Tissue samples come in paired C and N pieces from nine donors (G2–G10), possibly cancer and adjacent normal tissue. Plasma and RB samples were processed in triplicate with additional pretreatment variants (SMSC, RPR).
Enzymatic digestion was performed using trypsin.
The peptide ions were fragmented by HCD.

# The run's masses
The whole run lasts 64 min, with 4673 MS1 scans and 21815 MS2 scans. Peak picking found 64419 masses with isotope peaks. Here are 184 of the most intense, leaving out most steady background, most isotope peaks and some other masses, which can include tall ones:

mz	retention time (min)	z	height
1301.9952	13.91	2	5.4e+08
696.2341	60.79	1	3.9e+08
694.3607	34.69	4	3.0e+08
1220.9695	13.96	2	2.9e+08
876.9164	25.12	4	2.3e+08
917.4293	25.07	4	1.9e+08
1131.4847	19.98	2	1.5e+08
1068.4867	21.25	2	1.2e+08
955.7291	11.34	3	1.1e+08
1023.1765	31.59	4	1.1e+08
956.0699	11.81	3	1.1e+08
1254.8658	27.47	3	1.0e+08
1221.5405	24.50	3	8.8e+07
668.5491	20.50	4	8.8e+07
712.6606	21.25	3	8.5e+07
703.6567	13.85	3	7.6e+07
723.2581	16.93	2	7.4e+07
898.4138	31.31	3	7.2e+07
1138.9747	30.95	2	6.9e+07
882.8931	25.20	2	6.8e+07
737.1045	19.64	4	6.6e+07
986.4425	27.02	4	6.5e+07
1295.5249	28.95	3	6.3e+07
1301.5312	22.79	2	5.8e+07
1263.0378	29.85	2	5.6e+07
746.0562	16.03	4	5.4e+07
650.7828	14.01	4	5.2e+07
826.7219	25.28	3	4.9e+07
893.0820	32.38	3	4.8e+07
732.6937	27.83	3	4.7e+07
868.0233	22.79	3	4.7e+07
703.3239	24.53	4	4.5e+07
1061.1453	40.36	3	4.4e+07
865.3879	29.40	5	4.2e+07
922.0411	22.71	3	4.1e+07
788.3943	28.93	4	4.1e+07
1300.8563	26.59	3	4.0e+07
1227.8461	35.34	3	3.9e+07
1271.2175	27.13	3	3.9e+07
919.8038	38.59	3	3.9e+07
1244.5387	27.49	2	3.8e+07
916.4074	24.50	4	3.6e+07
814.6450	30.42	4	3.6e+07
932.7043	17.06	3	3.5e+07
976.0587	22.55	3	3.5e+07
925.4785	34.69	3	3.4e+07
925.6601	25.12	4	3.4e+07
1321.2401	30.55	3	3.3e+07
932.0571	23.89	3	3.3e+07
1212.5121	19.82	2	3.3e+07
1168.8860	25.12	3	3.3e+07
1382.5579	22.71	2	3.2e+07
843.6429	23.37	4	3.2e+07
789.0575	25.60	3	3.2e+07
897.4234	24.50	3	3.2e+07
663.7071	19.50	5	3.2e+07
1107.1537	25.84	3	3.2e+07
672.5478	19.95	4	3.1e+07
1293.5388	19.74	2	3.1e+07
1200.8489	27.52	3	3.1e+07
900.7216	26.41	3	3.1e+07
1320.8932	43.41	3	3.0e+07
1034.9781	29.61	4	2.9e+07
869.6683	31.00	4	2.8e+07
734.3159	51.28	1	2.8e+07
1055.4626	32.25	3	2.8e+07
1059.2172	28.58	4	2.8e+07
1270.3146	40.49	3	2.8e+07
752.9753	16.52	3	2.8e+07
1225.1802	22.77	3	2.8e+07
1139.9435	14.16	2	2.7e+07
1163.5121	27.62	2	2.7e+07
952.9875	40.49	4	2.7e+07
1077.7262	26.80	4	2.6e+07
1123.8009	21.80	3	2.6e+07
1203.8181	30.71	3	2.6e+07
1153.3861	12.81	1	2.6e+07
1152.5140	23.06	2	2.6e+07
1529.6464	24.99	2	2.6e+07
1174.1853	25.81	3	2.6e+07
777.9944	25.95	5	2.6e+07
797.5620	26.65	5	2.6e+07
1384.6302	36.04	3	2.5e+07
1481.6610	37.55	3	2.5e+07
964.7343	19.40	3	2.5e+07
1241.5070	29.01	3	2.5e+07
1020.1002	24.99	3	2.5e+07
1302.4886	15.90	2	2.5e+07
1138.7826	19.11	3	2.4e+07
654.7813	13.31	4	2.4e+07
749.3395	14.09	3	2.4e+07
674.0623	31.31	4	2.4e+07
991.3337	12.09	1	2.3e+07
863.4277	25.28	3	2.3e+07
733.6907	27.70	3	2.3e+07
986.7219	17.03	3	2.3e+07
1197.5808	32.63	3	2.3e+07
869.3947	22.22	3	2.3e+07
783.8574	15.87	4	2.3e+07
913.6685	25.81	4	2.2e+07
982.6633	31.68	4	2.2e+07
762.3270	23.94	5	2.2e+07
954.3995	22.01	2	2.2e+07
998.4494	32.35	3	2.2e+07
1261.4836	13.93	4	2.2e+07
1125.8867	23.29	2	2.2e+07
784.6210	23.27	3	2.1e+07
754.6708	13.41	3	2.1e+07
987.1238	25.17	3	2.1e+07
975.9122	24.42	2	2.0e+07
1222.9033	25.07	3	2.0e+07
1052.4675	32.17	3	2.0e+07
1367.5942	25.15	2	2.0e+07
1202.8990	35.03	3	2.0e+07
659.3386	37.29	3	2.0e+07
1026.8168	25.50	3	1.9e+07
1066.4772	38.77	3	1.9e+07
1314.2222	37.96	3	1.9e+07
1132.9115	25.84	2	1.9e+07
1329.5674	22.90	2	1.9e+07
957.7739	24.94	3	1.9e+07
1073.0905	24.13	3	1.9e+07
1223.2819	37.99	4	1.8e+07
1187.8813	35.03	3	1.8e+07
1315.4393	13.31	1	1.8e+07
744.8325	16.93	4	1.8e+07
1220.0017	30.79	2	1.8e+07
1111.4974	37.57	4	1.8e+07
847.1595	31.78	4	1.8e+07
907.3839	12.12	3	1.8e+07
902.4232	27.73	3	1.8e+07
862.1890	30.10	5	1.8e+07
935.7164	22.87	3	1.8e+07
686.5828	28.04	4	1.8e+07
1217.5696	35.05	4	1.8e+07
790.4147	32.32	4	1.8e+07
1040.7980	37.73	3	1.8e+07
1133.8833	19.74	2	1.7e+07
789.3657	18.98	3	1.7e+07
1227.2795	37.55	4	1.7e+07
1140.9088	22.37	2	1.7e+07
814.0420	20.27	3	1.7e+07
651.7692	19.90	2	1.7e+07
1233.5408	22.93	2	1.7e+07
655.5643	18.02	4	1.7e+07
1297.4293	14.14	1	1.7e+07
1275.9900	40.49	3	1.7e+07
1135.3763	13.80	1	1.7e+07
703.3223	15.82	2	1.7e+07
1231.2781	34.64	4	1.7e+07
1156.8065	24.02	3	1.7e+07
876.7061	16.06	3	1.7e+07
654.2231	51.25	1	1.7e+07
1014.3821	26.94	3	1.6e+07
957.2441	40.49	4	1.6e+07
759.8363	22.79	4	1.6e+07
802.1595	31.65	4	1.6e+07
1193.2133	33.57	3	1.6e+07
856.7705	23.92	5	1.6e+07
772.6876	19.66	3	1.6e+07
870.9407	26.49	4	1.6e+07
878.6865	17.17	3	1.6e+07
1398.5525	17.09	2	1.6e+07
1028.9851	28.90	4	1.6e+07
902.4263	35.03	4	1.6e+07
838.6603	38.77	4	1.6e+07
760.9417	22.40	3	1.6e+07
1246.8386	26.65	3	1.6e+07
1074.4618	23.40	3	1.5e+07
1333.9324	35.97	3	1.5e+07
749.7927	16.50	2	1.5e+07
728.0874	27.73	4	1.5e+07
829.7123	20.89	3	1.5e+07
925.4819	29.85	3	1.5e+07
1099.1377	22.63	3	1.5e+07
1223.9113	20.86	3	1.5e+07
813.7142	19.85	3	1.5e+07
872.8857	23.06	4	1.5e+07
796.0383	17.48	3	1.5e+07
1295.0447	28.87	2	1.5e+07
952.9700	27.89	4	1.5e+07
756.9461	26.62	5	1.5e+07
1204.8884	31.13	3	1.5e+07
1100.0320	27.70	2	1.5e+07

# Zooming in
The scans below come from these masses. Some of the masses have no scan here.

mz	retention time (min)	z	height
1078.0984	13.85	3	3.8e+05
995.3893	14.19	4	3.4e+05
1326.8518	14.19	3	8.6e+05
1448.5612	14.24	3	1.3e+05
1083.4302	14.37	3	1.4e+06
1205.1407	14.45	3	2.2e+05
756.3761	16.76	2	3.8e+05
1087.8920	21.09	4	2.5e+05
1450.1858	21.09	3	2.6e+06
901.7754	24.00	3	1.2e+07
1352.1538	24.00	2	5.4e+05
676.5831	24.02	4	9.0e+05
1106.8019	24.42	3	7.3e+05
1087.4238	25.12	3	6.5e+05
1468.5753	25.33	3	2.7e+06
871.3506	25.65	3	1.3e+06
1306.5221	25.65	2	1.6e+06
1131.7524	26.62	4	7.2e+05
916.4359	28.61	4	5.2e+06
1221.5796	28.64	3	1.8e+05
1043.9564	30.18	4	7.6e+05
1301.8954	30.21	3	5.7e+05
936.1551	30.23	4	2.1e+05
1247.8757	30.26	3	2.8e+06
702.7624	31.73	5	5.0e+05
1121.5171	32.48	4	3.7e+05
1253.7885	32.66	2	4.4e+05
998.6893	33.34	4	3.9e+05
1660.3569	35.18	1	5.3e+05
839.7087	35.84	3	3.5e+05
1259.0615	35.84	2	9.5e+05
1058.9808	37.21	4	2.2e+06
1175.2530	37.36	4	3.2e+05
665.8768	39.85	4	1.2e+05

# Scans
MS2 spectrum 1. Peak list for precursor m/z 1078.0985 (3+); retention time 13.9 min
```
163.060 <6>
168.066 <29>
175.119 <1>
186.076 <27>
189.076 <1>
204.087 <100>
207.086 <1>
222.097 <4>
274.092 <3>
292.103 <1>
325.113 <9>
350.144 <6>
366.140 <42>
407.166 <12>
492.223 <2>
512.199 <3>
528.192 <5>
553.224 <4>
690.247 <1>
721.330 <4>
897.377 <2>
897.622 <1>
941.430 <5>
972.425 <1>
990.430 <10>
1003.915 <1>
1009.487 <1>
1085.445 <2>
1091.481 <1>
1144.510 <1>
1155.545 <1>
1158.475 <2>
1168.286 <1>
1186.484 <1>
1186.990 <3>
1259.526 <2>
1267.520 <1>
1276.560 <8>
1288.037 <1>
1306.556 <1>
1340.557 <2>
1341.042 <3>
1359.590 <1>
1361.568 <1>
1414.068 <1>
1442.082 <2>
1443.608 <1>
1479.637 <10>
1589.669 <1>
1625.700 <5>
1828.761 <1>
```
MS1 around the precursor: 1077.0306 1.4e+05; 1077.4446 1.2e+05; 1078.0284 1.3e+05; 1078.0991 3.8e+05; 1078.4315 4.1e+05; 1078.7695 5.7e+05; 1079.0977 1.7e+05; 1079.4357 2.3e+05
Candidate sequences:
1. NATPGDTGAGC[Carbamidomethyl]QK carrying about 1956 Da of N-glycan of unsettled composition, probability 0.90
Peak identities: ox HexNAc-2H2O = 168.066, ox HexNAc-H2O = 186.076, ox HexNAc = 204.087, ox HexHexNAc = 366.140, y4+ = 492.223, ox HexHexNAcFuc = 512.199, ox Hex2HexNAc = 528.192, y7+ = 721.330, y10-H2O+ = 972.425, y10+ = 990.430, Y4++ = 1003.915, y11+ = 1091.481, y12-H2O+ = 1144.510, Y0+ = 1276.560, Y1+ = 1479.637, Y1+Fuc+ = 1625.700, Y2+Fuc+ = 1828.761

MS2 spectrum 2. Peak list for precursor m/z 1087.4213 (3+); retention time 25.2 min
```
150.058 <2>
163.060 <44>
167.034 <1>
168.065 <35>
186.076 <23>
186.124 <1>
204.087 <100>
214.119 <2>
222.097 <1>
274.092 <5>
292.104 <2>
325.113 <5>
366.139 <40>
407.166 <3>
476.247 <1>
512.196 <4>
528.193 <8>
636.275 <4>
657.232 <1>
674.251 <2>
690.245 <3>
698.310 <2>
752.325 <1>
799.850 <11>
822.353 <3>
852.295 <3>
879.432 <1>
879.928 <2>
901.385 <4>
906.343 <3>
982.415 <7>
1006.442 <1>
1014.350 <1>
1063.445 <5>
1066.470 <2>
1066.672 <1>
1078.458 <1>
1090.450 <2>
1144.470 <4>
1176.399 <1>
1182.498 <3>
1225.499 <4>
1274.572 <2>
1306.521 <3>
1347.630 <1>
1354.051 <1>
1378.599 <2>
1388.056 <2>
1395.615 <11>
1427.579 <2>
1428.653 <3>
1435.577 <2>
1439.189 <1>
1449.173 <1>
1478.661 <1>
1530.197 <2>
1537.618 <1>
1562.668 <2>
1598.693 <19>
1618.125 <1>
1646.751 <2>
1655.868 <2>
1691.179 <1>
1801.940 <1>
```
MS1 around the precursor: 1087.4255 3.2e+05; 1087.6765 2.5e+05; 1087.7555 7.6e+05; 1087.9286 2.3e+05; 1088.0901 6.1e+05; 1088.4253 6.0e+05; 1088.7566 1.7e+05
Candidate sequences:
1. NVSC[Carbamidomethyl]LWC[Carbamidomethyl]NTNK with an N-glycan of about 1865 Da, composition not settled, probability 0.90
Peak identities: ox HexNAc-2H2O = 168.065, ox HexNAc-H2O = 186.076, a2+ = 186.124, ox HexNAc = 204.087, b2+ = 214.119, ox HexHexNAc = 366.139, y4+ = 476.247, ox Hex2HexNAc = 528.193, y5+ = 636.275, Y0++ = 698.310, Y1++ = 799.850, y6+ = 822.353, Y2++ = 901.385, Y3++ = 982.415, Y4++ = 1063.445, Y5++ = 1144.470, y9+ = 1182.498, Y0+ = 1395.615, Y1+ = 1598.693

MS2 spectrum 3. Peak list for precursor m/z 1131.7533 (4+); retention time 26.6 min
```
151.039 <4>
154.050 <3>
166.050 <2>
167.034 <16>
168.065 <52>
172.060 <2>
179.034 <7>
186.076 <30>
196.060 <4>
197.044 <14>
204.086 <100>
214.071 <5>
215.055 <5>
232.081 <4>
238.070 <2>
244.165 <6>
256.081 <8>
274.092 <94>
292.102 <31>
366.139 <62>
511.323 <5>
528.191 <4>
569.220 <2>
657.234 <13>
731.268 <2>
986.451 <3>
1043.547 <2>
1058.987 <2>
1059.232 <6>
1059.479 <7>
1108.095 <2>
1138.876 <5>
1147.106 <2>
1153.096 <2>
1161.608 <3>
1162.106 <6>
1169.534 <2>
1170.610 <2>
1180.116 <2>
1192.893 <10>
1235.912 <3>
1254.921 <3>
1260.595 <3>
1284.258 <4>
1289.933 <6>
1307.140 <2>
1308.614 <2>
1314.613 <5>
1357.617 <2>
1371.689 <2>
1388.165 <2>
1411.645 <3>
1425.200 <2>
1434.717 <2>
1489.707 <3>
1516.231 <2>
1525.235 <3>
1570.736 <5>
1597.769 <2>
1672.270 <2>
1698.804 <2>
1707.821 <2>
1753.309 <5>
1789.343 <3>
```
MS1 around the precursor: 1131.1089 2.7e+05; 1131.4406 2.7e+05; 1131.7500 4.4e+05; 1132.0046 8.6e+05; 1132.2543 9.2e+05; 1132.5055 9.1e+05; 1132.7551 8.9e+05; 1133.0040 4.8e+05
Candidate sequences: not identified

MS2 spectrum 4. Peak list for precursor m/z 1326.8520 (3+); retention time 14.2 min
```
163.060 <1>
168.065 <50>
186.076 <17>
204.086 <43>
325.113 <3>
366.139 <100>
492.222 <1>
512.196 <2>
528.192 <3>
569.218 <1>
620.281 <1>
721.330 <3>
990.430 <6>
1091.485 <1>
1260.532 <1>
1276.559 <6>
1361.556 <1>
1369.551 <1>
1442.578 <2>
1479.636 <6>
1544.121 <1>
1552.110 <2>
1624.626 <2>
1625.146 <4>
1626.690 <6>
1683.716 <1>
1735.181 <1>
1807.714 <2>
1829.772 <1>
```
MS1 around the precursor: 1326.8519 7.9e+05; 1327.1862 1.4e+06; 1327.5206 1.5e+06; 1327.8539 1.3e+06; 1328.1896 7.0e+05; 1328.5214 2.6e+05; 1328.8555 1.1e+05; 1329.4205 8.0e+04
Candidate sequences:
1. N[Glycan:HexNAc7Hex7Fuc1]ATPGDTGAGC[Carbamidomethyl]QK, probability 0.90
Peak identities: ox HexNAc-2H2O = 168.065, ox HexNAc-H2O = 186.076, ox HexNAc = 204.086, ox HexHexNAc = 366.139, y4+ = 492.222, ox HexHexNAcFuc = 512.196, ox Hex2HexNAc = 528.192, y6+ = 620.281, y7+ = 721.330, y10+ = 990.430, y11+ = 1091.485, Y0+ = 1276.559, Y1+ = 1479.636

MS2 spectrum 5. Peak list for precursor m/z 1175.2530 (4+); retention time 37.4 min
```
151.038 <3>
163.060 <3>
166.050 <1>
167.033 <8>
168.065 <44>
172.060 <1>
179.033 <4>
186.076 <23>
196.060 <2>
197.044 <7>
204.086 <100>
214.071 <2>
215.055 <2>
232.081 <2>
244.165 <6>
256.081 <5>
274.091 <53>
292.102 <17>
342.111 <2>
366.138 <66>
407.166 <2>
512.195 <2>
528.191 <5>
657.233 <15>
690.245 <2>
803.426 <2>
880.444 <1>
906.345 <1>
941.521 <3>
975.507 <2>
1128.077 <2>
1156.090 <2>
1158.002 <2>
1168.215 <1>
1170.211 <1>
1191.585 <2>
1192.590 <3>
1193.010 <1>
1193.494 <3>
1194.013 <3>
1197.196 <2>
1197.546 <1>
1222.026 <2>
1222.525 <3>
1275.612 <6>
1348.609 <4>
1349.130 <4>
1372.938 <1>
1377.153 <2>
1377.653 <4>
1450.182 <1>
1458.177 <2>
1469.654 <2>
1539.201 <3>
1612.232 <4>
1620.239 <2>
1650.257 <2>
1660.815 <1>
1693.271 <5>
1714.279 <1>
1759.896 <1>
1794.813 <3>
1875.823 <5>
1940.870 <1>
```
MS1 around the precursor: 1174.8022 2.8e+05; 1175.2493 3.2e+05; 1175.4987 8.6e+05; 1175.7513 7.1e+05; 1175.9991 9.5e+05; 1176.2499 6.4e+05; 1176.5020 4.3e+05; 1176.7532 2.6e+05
Candidate sequences: unidentified

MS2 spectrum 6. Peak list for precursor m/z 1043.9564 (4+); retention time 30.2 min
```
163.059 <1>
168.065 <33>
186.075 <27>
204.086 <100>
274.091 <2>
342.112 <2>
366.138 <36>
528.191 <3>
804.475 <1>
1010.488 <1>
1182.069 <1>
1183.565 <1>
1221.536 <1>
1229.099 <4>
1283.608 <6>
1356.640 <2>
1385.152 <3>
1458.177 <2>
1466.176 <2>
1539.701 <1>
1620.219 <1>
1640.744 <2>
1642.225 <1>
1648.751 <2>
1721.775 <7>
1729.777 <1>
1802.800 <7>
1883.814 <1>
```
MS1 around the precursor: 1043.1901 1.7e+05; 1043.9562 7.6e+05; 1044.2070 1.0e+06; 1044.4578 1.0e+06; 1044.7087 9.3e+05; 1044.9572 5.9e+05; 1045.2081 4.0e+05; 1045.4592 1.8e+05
Candidate sequences: no confident match

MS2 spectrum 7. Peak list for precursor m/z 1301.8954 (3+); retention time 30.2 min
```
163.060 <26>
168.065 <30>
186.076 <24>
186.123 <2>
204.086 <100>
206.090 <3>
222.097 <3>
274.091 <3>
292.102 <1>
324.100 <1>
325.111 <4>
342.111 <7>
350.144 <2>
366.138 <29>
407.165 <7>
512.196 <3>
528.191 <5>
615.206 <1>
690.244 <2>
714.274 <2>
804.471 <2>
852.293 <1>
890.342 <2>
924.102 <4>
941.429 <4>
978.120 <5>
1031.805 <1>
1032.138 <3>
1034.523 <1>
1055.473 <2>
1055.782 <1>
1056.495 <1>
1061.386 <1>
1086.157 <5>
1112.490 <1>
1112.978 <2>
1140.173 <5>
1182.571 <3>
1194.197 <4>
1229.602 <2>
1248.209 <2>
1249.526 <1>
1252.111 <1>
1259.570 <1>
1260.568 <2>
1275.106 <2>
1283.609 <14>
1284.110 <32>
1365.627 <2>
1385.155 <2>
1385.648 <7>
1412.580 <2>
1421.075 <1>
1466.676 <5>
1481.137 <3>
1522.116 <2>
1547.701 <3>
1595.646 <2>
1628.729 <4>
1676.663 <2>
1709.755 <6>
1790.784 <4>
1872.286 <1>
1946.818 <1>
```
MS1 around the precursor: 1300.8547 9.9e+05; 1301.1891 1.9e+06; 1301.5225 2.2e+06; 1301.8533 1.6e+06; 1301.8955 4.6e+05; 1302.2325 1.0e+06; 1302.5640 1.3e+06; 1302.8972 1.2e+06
Candidate sequences:
1. LAGKPTHVNVSVVM[Oxidation]AEVDGTC[Carbamidomethyl]Y plus an N-glycan near 1541 Da; its composition is open, probability 0.90
Peak identities: ox HexNAc-2H2O = 168.065, ox HexNAc-H2O = 186.076, int GK = 186.123, ox HexNAc = 204.086, y2-H2O+ = 324.100, y2+ = 342.111, ox HexHexNAc = 366.138, ox Hex2HexNAc = 528.191, y5+ = 615.206, y6+ = 714.274, b8+ = 804.471, Y4+++ = 1031.805, Y4+++ M+1 = 1032.138, y9+ = 1061.386, Y1++ = 1283.609, Y1++ M+1 = 1284.110, Y2++ = 1385.155, Y2++ M+1 = 1385.648

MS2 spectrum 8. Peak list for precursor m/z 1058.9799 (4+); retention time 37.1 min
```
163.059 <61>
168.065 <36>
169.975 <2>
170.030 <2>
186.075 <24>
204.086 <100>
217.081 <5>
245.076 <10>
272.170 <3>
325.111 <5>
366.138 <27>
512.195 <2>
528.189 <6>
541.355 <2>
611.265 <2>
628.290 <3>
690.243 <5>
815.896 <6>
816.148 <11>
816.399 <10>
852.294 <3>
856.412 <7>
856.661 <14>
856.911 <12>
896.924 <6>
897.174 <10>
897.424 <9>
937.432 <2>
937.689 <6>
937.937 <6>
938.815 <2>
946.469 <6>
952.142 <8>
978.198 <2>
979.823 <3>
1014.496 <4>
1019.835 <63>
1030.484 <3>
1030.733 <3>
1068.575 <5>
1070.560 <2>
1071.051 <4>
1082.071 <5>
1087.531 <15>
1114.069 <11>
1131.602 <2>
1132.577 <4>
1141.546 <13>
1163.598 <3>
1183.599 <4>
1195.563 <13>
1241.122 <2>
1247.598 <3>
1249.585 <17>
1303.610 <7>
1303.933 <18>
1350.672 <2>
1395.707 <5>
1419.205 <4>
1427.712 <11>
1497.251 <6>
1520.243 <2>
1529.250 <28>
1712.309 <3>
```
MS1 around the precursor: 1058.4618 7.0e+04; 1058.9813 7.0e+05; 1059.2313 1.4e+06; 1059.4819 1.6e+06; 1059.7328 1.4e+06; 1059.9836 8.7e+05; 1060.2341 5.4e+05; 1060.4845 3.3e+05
Candidate sequences:
1. DEIGNVSTSHLLILDDSVEM[Oxidation]EIRPR carrying about 1378 Da of N-glycan of unsettled composition, probability 0.90
Peak identities: ox HexNAc-2H2O = 168.065, ox HexNAc-H2O = 186.075, ox HexNAc = 204.086, a2+ = 217.081, b2+ = 245.076, y2+ = 272.170, ox HexHexNAc = 366.138, b5-NH3+ = 512.195, ox Hex2HexNAc = 528.189, y4+ = 541.355, b6-NH3+ = 611.265, b6+ = 628.290, Y2++++ = 815.896, Y2++++ M+1 = 816.148, Y2++++ M+2 = 816.399, Y3++++ = 856.412, Y3++++ M+1 = 856.661, Y3++++ M+2 = 856.911, b17-NH3++ = 896.924, b17-NH3++ M+1 = 897.424, Y5++++ = 937.432, Y5++++ M+1 = 937.689, Y5++++ M+2 = 937.937, y7+ = 946.469, Y0+++ = 952.142, Y1+++ = 1019.835, y9-CH4SO+ = 1068.575, y18++ = 1070.560, y19-CH4SO++ = 1082.071, Y2+++ = 1087.531, y19++ = 1114.069, y20-CH4SO++ = 1131.602, y9+ = 1132.577, Y3+++ = 1141.546, y20++ = 1163.598, y10-CH4SO+ = 1183.599, Y4+++ = 1195.563, y10+ = 1247.598, Y0++ = 1427.712, Y1++ = 1529.250

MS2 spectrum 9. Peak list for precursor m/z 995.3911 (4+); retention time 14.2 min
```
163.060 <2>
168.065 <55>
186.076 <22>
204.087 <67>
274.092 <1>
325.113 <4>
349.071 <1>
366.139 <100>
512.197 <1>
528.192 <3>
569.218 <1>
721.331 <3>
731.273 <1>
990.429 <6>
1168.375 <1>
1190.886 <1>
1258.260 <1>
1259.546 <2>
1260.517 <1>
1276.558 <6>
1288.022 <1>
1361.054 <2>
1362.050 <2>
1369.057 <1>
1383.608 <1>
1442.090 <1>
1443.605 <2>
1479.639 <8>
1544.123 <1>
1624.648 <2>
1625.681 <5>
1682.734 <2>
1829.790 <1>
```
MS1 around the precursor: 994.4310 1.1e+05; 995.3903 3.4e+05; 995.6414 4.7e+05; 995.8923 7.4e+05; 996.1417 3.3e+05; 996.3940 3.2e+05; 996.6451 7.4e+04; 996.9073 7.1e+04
Candidate sequences: not identified

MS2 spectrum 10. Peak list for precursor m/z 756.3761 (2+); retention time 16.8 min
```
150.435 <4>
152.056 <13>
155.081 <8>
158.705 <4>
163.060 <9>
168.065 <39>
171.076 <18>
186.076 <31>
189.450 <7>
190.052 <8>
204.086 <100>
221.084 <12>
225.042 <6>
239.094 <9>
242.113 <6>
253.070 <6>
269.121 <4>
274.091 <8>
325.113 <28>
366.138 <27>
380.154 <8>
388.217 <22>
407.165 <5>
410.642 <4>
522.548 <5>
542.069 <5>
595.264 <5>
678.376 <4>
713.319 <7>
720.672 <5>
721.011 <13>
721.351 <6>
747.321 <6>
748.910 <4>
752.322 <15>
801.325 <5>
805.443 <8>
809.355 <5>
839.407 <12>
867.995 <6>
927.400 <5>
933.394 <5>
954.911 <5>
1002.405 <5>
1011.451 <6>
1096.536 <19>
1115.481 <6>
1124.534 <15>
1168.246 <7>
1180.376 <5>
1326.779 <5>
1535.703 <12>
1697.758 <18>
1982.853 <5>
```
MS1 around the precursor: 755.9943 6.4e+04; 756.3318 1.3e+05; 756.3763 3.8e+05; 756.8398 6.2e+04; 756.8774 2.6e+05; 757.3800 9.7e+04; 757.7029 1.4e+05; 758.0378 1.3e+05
Candidate sequences:
1. SKATYVNSQATGER, probability 0.60
2. anything else, probability 0.40
Peak identities: b4+ = 388.217, y10+ = 1124.534

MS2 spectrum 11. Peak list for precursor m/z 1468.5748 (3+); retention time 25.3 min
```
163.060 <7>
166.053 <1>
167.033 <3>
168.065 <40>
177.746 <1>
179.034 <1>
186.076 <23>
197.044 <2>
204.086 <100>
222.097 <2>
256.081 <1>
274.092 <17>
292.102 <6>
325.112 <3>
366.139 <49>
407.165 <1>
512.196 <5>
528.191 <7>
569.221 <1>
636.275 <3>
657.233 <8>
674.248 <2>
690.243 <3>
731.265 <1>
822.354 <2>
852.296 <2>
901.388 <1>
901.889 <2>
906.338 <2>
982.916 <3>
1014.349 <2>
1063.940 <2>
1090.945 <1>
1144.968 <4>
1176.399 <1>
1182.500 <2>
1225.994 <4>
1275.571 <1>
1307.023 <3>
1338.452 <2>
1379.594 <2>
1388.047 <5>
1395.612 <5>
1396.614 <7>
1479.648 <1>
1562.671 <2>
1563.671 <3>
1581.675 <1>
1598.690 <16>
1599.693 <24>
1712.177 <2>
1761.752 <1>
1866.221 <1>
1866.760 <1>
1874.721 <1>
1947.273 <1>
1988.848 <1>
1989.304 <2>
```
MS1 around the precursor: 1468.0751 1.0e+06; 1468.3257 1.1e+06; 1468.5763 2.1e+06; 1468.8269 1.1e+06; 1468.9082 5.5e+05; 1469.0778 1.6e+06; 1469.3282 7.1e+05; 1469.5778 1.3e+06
Candidate sequences:
1. NVSC[Carbamidomethyl]LWC[Carbamidomethyl]NTNK, glycosylated (about 3008 Da of glycan, composition uncertain), probability 0.90
Peak identities: ox HexNAc-2H2O = 168.065, ox HexNAc-H2O = 186.076, ox HexNAc = 204.086, ox NeuAc-H2O = 274.092, ox NeuAc = 292.102, ox HexHexNAc = 366.139, ox HexHexNAcFuc = 512.196, ox Hex2HexNAc = 528.191, y5+ = 636.275, ox HexHexNAcNeuAc = 657.233, y6+ = 822.354, Y2++ = 901.388, Y2++ M+1 = 901.889, y9+ = 1182.500, Y0+ = 1395.612, Y0+ M+1 = 1396.614, Y1+ = 1598.690, Y1+ M+1 = 1599.693

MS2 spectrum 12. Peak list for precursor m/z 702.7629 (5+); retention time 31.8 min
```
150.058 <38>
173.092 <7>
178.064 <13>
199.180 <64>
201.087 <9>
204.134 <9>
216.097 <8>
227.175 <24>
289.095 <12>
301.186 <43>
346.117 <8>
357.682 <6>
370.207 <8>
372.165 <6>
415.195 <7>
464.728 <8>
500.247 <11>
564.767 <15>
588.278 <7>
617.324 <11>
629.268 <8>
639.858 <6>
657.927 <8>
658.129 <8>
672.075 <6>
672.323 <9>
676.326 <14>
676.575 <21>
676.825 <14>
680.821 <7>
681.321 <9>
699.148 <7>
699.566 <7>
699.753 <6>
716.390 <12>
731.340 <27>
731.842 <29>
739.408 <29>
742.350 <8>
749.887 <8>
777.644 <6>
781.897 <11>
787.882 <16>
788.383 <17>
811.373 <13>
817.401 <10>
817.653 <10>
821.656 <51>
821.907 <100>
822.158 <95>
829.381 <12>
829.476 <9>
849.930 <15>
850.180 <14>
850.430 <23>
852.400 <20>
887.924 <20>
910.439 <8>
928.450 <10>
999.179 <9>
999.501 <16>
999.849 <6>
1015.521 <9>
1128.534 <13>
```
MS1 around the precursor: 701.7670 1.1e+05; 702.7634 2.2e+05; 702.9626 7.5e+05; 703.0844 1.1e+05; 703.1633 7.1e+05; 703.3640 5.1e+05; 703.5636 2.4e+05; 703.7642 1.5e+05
Candidate sequences:
1. IIC[Carbamidomethyl]QGFTGKQGTFHSQQALEYGTKLVGGTTPGK, probability 0.90
Peak identities: a2+ = 199.180, y2+ = 204.134, b2+ = 227.175, y3+ = 301.186, y7+ = 617.324, y13++ = 639.858, y8+ = 716.390, b14++ = 788.383, y9+ = 829.476, y29+++ = 999.179

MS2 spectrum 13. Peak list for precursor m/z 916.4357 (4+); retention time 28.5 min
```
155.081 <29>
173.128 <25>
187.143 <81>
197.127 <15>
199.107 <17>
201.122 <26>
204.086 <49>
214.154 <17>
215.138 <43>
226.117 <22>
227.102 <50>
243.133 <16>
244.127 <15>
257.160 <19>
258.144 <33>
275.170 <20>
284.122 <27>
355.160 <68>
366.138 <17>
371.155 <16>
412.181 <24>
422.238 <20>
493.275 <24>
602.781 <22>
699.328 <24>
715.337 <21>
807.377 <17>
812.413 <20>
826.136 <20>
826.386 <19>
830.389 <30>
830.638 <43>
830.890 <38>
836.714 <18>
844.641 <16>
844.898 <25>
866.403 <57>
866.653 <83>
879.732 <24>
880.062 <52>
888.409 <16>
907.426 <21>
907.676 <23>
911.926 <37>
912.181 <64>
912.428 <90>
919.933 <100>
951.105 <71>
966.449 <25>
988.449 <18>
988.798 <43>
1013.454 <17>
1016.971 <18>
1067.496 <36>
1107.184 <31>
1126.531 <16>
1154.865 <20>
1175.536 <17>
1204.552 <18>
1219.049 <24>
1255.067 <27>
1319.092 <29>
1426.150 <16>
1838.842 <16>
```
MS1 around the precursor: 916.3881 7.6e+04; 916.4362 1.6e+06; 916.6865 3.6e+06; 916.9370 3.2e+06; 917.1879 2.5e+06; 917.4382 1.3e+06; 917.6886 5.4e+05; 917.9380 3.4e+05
Candidate sequences:
1. LSSGPEQITLEASSTEGHPGAPSPQHTDQTEAFQK, probability 0.99
Peak identities: int GP = 155.081, a2+ = 173.128, int IT-CO = 187.143, int IT-H2O = 197.127, int PE-CO = 199.107, b2+ = 201.122, int IT = 215.138, int PQ = 226.117, int PE = 227.102, int LE = 243.133, y2-H2O+ = 257.160, y2-NH3+ = 258.144, y2+ = 275.170, int GPE = 284.122, int PEQ = 355.160, int SGPE = 371.155, int GPEQ = 412.181, y3+ = 422.238, y4+ = 493.275, y10++ = 602.781, b7+ = 699.328, y12++ = 715.337, y14++ = 807.377, b8+ = 812.413, y24+++ = 836.714, y32++++ = 844.641, y32++++ M+1 = 844.898, y33++++ = 866.403, y33++++ M+1 = 866.653, y25+++ = 879.732, y25+++ M+1 = 880.062, precursor-H2O++++ = 911.926, precursor-NH3++++ = 912.181, precursor-NH3++++ M+1 = 912.428, y17++ = 919.933, y27+++ = 951.105, y8+ = 966.449, y28+++ = 988.798, y19++ = 1016.971, y9+ = 1067.496, y33+++ = 1154.865, y22++ = 1175.536, y10+ = 1204.552, y23++ = 1219.049, y25++ = 1319.092, y27++ = 1426.150

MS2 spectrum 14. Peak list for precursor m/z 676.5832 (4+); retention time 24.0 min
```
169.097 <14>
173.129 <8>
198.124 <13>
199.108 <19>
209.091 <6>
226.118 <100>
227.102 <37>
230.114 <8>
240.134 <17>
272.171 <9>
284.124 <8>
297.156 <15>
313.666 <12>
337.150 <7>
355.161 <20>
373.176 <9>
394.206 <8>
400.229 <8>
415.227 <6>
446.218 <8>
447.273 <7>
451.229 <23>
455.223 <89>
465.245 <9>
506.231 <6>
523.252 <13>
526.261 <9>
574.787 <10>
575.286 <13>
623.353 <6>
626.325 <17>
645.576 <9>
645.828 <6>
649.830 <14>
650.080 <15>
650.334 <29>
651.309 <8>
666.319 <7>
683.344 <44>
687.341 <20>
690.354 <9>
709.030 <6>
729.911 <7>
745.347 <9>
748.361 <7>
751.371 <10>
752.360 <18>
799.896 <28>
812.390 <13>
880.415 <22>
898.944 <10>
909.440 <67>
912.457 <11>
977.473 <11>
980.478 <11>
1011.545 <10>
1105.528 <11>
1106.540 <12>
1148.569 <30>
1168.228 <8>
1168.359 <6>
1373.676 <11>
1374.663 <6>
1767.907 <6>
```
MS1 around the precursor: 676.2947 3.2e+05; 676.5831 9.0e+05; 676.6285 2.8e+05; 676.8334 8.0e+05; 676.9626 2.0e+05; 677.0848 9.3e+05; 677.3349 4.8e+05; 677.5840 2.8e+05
Candidate sequences:
1. GAPEPAQTQPQPQPQPAAPEGPEQPR, probability 0.99
Peak identities: int AP = 169.097, a3+ = 198.124, int PE-CO = 199.108, int PE-H2O = 209.091, b3+ = 226.118, int PE = 227.102, int QT = 230.114, int PAA = 240.134, y2+ = 272.171, int PEG = 284.124, int PAQ = 297.156, y5++ = 313.666, b4-H2O+ = 337.150, b4+ = 355.161, int PQPA = 394.206, y3+ = 400.229, y8-H2O++ = 446.218, int QPQP = 451.229, y8++ = 455.223, int PQPAA = 465.245, b6+ = 523.252, y10++ = 526.261, y11++ = 574.787, y11++ M+1 = 575.286, y5+ = 626.325, b7+ = 651.309, y6-NH3+ = 666.319, y6+ = 683.344, y13++ = 687.341, y14++ = 751.371, b8+ = 752.360, y15++ = 799.896, y7+ = 812.390, b9+ = 880.415, y8+ = 909.440, y17++ = 912.457, b10+ = 977.473, y9+ = 980.478, b11+ = 1105.528, b11+ M+1 = 1106.540, y11+ = 1148.569, y13+ = 1373.676

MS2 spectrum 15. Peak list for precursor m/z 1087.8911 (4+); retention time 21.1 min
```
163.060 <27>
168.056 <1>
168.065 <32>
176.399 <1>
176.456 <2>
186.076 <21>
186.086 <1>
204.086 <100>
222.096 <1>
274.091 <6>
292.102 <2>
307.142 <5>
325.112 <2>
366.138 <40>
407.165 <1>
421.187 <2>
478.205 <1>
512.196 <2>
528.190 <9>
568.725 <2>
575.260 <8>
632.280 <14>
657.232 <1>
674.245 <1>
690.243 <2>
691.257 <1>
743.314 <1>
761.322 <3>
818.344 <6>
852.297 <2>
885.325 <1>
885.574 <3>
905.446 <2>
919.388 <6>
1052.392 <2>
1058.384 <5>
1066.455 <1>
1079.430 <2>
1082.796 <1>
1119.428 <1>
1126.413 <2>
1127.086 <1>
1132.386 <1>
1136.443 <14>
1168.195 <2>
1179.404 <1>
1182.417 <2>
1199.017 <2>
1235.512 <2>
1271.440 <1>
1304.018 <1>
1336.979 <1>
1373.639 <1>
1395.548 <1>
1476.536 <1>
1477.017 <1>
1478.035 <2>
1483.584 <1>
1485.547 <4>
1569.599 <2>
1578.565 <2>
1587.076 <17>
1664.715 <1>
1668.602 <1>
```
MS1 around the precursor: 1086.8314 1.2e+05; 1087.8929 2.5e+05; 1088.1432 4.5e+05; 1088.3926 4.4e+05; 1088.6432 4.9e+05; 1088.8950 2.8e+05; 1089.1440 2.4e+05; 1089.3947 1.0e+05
Candidate sequences:
1. NANGSYTC[Carbamidomethyl]EEC[Carbamidomethyl]DSSC[Carbamidomethyl]VGC[Carbamidomethyl]TGEGPGNC[Carbamidomethyl]K carrying about 1378 Da of N-glycan of unsettled composition, probability 0.90
Peak identities: ox HexNAc-2H2O = 168.065, ox HexNAc-H2O = 186.076, b2+ = 186.086, ox HexNAc = 204.086, y2+ = 307.142, ox HexHexNAc = 366.138, y3+ = 421.187, y4+ = 478.205, ox Hex2HexNAc = 528.190, y11++ = 568.725, y5+ = 575.260, y6+ = 632.280, y7-H2O+ = 743.314, y7+ = 761.322, y8+ = 818.344, Y3++++ = 885.325, Y3++++ M+1 = 885.574, y9+ = 919.388, Y1+++ = 1058.384, y10+ = 1079.430, y11-NH3+ = 1119.428, b10+ = 1126.413, y11+ = 1136.443, y21++ = 1182.417, y12+ = 1235.512, y13+ = 1395.548, Y0++ = 1485.547, y15+ = 1569.599, Y1++ = 1587.076

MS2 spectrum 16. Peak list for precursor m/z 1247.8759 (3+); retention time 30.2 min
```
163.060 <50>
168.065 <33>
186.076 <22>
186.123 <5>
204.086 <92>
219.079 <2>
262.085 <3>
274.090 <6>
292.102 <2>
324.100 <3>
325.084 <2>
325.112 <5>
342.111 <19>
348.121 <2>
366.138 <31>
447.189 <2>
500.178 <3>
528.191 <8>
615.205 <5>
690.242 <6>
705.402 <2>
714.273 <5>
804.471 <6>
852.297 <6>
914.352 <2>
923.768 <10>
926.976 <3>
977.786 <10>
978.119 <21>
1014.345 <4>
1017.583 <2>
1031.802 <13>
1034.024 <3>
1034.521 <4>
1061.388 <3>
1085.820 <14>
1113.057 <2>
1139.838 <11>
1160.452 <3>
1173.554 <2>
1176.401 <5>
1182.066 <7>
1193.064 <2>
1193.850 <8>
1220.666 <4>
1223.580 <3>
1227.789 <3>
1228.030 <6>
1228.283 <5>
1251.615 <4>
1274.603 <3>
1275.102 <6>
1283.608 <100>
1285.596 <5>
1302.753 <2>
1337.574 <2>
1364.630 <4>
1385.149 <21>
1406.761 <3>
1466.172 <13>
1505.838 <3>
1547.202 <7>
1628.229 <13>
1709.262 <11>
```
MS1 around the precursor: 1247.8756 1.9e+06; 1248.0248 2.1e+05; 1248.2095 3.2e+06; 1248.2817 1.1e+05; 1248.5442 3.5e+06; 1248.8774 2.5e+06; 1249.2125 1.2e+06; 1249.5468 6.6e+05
Candidate sequences:
1. LAGKPTHVNVSVVM[Oxidation]AEVDGTC[Carbamidomethyl]Y with an N-glycan of about 1378 Da, composition not settled, probability 0.90
Peak identities: ox HexNAc-2H2O = 168.065, ox HexNAc-H2O = 186.076, int GK = 186.123, ox HexNAc = 204.086, int M[Oxidation]A = 219.079, int TC[Carbamidomethyl] = 262.085, y2-H2O+ = 324.100, y2+ = 342.111, int M[Oxidation]AE = 348.121, ox HexHexNAc = 366.138, int VM[Oxidation]AE = 447.189, y4+ = 500.178, ox Hex2HexNAc = 528.191, y5+ = 615.205, b7+ = 705.402, y6+ = 714.273, b8+ = 804.471, y8+ = 914.352, Y2+++ = 923.768, Y3+++ = 977.786, Y3+++ M+1 = 978.119, b10+ = 1017.583, Y4+++ = 1031.802, y9+ = 1061.388, Y5+++ = 1085.820, y10+ = 1160.452, Y0++ = 1182.066, Y1++ = 1283.608, b13+ = 1302.753, Y2++ = 1385.149, Y3++ = 1466.172, Y4++ = 1547.202, Y5++ = 1628.229

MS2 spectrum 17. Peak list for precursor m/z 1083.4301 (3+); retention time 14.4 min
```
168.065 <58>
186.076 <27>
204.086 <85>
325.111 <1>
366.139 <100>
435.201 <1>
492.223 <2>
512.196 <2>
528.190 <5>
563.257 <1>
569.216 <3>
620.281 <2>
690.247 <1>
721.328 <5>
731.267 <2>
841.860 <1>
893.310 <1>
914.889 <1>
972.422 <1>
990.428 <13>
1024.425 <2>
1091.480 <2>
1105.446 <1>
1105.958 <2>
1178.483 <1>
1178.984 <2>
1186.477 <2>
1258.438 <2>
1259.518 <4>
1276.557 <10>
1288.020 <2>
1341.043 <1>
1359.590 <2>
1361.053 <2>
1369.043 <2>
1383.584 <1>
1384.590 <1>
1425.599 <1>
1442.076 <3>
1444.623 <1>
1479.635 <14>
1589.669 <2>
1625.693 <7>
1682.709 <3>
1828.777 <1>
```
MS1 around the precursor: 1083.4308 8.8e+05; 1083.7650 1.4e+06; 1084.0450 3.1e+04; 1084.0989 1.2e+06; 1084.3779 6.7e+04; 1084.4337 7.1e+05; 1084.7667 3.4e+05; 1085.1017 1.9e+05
Candidate sequences:
1. N[Glycan:HexNAc5Hex5Fuc1]ATPGDTGAGC[Carbamidomethyl]QK, probability 0.90
Peak identities: ox HexNAc-2H2O = 168.065, ox HexNAc-H2O = 186.076, ox HexNAc = 204.086, ox HexHexNAc = 366.139, y3+ = 435.201, y4+ = 492.223, ox HexHexNAcFuc = 512.196, ox Hex2HexNAc = 528.190, y5+ = 563.257, y6+ = 620.281, y7+ = 721.328, Y2++ = 841.860, Y2+Fuc++ = 914.889, y10-H2O+ = 972.422, y10+ = 990.428, y11+ = 1091.480, Y0+ = 1276.557, Y1+ = 1479.635, Y1+Fuc+ = 1625.693, Y2+ = 1682.709, Y2+Fuc+ = 1828.777

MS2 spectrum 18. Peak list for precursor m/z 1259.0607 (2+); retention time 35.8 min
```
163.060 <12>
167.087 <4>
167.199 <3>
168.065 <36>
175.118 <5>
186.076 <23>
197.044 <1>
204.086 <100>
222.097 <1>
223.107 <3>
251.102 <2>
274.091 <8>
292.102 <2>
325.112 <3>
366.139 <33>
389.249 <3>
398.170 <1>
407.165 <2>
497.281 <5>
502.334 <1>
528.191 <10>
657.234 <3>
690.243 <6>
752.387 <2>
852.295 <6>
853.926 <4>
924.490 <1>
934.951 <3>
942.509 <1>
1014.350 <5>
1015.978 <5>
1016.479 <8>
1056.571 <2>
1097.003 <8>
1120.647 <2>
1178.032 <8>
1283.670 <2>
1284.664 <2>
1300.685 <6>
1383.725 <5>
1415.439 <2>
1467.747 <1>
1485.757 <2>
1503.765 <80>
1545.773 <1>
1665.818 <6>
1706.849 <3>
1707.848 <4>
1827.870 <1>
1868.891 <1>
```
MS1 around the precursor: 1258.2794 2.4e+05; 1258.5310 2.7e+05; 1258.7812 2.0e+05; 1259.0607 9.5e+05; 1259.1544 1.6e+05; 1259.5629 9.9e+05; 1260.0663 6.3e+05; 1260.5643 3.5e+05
Candidate sequences:
1. SYFSSLNLTIR with an N-glycan of about 1216 Da, composition not settled, probability 0.90
Peak identities: ox HexNAc-2H2O = 168.065, y1+ = 175.118, ox HexNAc-H2O = 186.076, ox HexNAc = 204.086, a2+ = 223.107, b2+ = 251.102, ox HexHexNAc = 366.139, y3+ = 389.249, b3+ = 398.170, y4+ = 502.334, ox Hex2HexNAc = 528.191, Y1++ = 752.387, Y2++ = 853.926, Y3++ = 934.951, Y4++ = 1015.978, Y4++ M+1 = 1016.479, Y5++ = 1097.003, Y0+ = 1300.685, Y1+ = 1503.765, Y2+ = 1706.849, Y2+ M+1 = 1707.848, Y3+ = 1868.891

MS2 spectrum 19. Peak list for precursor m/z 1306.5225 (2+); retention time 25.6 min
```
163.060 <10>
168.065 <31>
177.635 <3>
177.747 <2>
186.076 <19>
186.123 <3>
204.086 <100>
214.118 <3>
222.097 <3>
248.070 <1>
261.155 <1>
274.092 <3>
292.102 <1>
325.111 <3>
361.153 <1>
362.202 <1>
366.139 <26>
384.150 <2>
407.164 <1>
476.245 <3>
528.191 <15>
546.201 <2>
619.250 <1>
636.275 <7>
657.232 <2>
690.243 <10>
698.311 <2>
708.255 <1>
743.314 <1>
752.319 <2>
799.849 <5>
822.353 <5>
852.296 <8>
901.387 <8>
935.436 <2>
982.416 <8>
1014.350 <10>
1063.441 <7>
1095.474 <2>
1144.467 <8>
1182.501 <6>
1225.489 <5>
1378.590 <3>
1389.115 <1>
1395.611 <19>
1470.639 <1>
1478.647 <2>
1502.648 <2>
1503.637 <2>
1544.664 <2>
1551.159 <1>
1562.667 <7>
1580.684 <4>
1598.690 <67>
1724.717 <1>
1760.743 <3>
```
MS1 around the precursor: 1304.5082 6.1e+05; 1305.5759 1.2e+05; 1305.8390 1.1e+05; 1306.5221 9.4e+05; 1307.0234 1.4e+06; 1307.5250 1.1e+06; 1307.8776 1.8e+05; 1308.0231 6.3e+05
Candidate sequences:
1. NVSC[Carbamidomethyl]LWC[Carbamidomethyl]NTNK plus an N-glycan near 1216 Da; its composition is open, probability 0.90
Peak identities: ox HexNAc-2H2O = 168.065, ox HexNAc-H2O = 186.076, a2+ = 186.123, ox HexNAc = 204.086, b2+ = 214.118, int SC[Carbamidomethyl] = 248.070, y2+ = 261.155, int SC[Carbamidomethyl]L = 361.153, y3+ = 362.202, ox HexHexNAc = 366.139, y4+ = 476.245, ox Hex2HexNAc = 528.191, y5-NH3+ = 619.250, y5+ = 636.275, Y0++ = 698.311, b6-NH3+ = 743.314, Y1++ = 799.849, y6+ = 822.353, Y2++ = 901.387, y7+ = 935.436, Y3++ = 982.416, Y4++ = 1063.441, y8+ = 1095.474, Y5++ = 1144.467, y9+ = 1182.501, Y0+ = 1395.611, Y1+ = 1598.690

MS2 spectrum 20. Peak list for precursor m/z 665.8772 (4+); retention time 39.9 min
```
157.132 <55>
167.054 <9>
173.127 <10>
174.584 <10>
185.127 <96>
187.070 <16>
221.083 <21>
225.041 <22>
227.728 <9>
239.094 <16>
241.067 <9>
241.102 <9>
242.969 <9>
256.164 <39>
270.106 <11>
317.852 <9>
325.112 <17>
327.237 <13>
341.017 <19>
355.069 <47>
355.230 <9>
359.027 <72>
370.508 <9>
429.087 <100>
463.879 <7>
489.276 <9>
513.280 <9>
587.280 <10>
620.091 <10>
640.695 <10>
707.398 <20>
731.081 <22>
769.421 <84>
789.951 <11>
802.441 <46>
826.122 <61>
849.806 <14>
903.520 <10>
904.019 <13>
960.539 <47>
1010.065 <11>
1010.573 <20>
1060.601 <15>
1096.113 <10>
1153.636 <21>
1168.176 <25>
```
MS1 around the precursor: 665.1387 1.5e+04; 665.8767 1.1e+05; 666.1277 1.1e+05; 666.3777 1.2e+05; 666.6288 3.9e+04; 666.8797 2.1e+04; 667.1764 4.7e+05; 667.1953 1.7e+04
Candidate sequences:
1. LAAVDATVNQVLASRYGIRGFPTIK, probability 0.90
Peak identities: a2+ = 157.132, b2+ = 185.127, int DA = 187.070, b3+ = 256.164, a4+ = 327.237, b4+ = 355.230, y13+++ = 489.276, y17+++ = 640.695, y19+++ = 707.398, y20+++ = 731.081, y21+++ = 769.421, y14++ = 789.951, y22+++ = 802.441, y23+++ = 826.122, y24+++ = 849.806, y16++ = 903.520, y16++ M+1 = 904.019, y17++ = 960.539, y18++ = 1010.065, y18++ M+1 = 1010.573, y19++ = 1060.601, y20++ = 1096.113, y21++ = 1153.636

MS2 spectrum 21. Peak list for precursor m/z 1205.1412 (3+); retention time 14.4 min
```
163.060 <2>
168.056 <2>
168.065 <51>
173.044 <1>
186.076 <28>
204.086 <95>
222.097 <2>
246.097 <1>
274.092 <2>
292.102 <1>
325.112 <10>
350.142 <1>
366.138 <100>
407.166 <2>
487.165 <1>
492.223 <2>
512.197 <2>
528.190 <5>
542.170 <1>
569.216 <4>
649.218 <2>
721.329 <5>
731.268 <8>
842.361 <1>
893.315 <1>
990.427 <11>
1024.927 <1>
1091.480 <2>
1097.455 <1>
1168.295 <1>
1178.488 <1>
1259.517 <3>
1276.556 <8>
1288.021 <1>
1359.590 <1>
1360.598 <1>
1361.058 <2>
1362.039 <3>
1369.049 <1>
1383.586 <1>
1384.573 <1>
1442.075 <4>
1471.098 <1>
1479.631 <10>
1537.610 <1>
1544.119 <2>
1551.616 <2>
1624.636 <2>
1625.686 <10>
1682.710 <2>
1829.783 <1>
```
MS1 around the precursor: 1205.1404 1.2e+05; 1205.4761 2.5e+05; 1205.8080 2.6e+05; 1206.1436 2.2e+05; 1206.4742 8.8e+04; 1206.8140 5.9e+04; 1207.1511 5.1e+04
Candidate sequences:
1. NATPGDTGAGC[Carbamidomethyl]QK plus an N-glycan near 2337 Da; its composition is open, probability 0.90
Peak identities: ox HexNAc-2H2O = 168.065, ox HexNAc-H2O = 186.076, ox HexNAc = 204.086, ox HexHexNAc = 366.138, y4+ = 492.223, ox HexHexNAcFuc = 512.197, ox Hex2HexNAc = 528.190, y7+ = 721.329, b10+ = 842.361, y10+ = 990.427, y11+ = 1091.480, Y0+ = 1276.556, Y1+ = 1479.631, Y1+Fuc+ = 1625.686, Y2+ = 1682.710

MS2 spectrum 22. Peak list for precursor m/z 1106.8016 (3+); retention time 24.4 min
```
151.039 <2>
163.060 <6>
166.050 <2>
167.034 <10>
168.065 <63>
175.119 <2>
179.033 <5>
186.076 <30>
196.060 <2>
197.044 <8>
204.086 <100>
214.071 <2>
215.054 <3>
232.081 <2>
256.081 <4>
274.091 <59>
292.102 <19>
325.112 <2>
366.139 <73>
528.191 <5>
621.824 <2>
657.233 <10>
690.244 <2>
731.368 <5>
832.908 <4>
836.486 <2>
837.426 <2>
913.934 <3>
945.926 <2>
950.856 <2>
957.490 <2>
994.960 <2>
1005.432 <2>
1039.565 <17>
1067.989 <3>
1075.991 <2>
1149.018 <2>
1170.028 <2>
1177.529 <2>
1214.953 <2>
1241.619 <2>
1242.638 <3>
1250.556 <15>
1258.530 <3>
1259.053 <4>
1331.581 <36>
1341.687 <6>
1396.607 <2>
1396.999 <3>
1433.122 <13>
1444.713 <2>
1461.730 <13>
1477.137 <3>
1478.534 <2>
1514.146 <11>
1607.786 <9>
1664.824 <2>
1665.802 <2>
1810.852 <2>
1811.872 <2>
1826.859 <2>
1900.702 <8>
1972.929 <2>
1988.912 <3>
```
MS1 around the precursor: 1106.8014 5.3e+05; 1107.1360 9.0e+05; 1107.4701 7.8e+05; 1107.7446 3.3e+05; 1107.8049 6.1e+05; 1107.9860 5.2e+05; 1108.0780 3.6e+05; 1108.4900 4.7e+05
Candidate sequences: no confident match

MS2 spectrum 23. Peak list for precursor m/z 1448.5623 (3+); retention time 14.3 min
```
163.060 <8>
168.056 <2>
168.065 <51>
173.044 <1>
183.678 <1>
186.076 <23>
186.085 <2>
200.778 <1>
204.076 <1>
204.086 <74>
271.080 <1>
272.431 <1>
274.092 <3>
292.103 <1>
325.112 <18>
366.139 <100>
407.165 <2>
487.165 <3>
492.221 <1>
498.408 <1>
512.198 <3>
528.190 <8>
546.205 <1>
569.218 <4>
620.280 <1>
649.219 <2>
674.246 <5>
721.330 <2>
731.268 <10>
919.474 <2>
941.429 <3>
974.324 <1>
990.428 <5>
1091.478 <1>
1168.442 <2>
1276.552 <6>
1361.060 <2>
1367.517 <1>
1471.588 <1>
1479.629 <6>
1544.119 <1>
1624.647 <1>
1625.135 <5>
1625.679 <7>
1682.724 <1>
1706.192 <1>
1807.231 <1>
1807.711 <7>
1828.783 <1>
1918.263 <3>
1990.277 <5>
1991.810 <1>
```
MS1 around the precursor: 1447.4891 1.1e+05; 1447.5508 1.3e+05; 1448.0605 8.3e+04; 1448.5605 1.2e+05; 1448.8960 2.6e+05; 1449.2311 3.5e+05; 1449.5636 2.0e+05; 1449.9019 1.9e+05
Candidate sequences:
1. NATPGDTGAGC[Carbamidomethyl]QK carrying about 3065 Da of N-glycan of unsettled composition, taking the precursor as the M+2 isotope peak, probability 0.90
Peak identities: ox HexNAc-2H2O = 168.065, ox HexNAc-H2O = 186.076, b2+ = 186.085, ox HexNAc = 204.086, ox NeuAc-H2O = 274.092, ox NeuAc = 292.103, ox HexHexNAc = 366.139, y4+ = 492.221, ox HexHexNAcFuc = 512.198, ox Hex2HexNAc = 528.190, y6+ = 620.280, y7+ = 721.330, y10+ = 990.428, y11+ = 1091.478, Y0+ = 1276.552, Y1+ = 1479.629, Y1+Fuc+ = 1625.679, Y2+ = 1682.724, Y2+Fuc+ = 1828.783

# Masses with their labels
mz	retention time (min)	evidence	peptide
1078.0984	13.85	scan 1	NATPGDTGAGC[Carbamidomethyl]QK plus an N-glycan near 1956 Da; its composition is open
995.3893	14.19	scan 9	unlabelled
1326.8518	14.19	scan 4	N[Glycan:HexNAc7Hex7Fuc1]ATPGDTGAGC[Carbamidomethyl]QK
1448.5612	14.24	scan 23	NATPGDTGAGC[Carbamidomethyl]QK, glycosylated (about 3065 Da of glycan, composition uncertain), taking the precursor as the M+2 isotope peak
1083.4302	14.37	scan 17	N[Glycan:HexNAc5Hex5Fuc1]ATPGDTGAGC[Carbamidomethyl]QK
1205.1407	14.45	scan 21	NATPGDTGAGC[Carbamidomethyl]QK with an N-glycan of about 2337 Da, composition not settled
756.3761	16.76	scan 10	SKATYVNSQATGER (uncertain)
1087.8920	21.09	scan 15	NANGSYTC[Carbamidomethyl]EEC[Carbamidomethyl]DSSC[Carbamidomethyl]VGC[Carbamidomethyl]TGEGPGNC[Carbamidomethyl]K, glycosylated (about 1378 Da of glycan, composition uncertain)
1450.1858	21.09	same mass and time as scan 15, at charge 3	NANGSYTC[Carbamidomethyl]EEC[Carbamidomethyl]DSSC[Carbamidomethyl]VGC[Carbamidomethyl]TGEGPGNC[Carbamidomethyl]K carrying about 1378 Da of N-glycan of unsettled composition
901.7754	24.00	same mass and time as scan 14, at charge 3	GAPEPAQTQPQPQPQPAAPEGPEQPR
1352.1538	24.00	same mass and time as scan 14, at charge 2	GAPEPAQTQPQPQPQPAAPEGPEQPR
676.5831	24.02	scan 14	GAPEPAQTQPQPQPQPAAPEGPEQPR
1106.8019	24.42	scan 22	unlabelled
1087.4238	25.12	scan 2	NVSC[Carbamidomethyl]LWC[Carbamidomethyl]NTNK plus an N-glycan near 1865 Da; its composition is open
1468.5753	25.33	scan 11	NVSC[Carbamidomethyl]LWC[Carbamidomethyl]NTNK plus an N-glycan near 3008 Da; its composition is open
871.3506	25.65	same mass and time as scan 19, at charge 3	NVSC[Carbamidomethyl]LWC[Carbamidomethyl]NTNK plus an N-glycan near 1216 Da; its composition is open
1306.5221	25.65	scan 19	NVSC[Carbamidomethyl]LWC[Carbamidomethyl]NTNK carrying about 1216 Da of N-glycan of unsettled composition
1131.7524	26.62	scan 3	unlabelled
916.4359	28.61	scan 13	LSSGPEQITLEASSTEGHPGAPSPQHTDQTEAFQK
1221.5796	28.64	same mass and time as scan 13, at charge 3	LSSGPEQITLEASSTEGHPGAPSPQHTDQTEAFQK
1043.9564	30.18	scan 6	unlabelled
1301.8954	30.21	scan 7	LAGKPTHVNVSVVM[Oxidation]AEVDGTC[Carbamidomethyl]Y with an N-glycan of about 1541 Da, composition not settled
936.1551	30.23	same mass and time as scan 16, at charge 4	LAGKPTHVNVSVVM[Oxidation]AEVDGTC[Carbamidomethyl]Y with an N-glycan of about 1378 Da, composition not settled
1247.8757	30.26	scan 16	LAGKPTHVNVSVVM[Oxidation]AEVDGTC[Carbamidomethyl]Y, glycosylated (about 1378 Da of glycan, composition uncertain)
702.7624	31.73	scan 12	IIC[Carbamidomethyl]QGFTGKQGTFHSQQALEYGTKLVGGTTPGK
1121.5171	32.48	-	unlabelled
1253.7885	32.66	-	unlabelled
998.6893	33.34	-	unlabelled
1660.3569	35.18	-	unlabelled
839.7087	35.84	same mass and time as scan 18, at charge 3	SYFSSLNLTIR plus an N-glycan near 1216 Da; its composition is open
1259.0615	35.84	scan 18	SYFSSLNLTIR plus an N-glycan near 1216 Da; its composition is open
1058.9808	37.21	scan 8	DEIGNVSTSHLLILDDSVEM[Oxidation]EIRPR plus an N-glycan near 1378 Da; its composition is open
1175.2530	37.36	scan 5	unlabelled
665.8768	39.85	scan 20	LAAVDATVNQVLASRYGIRGFPTIK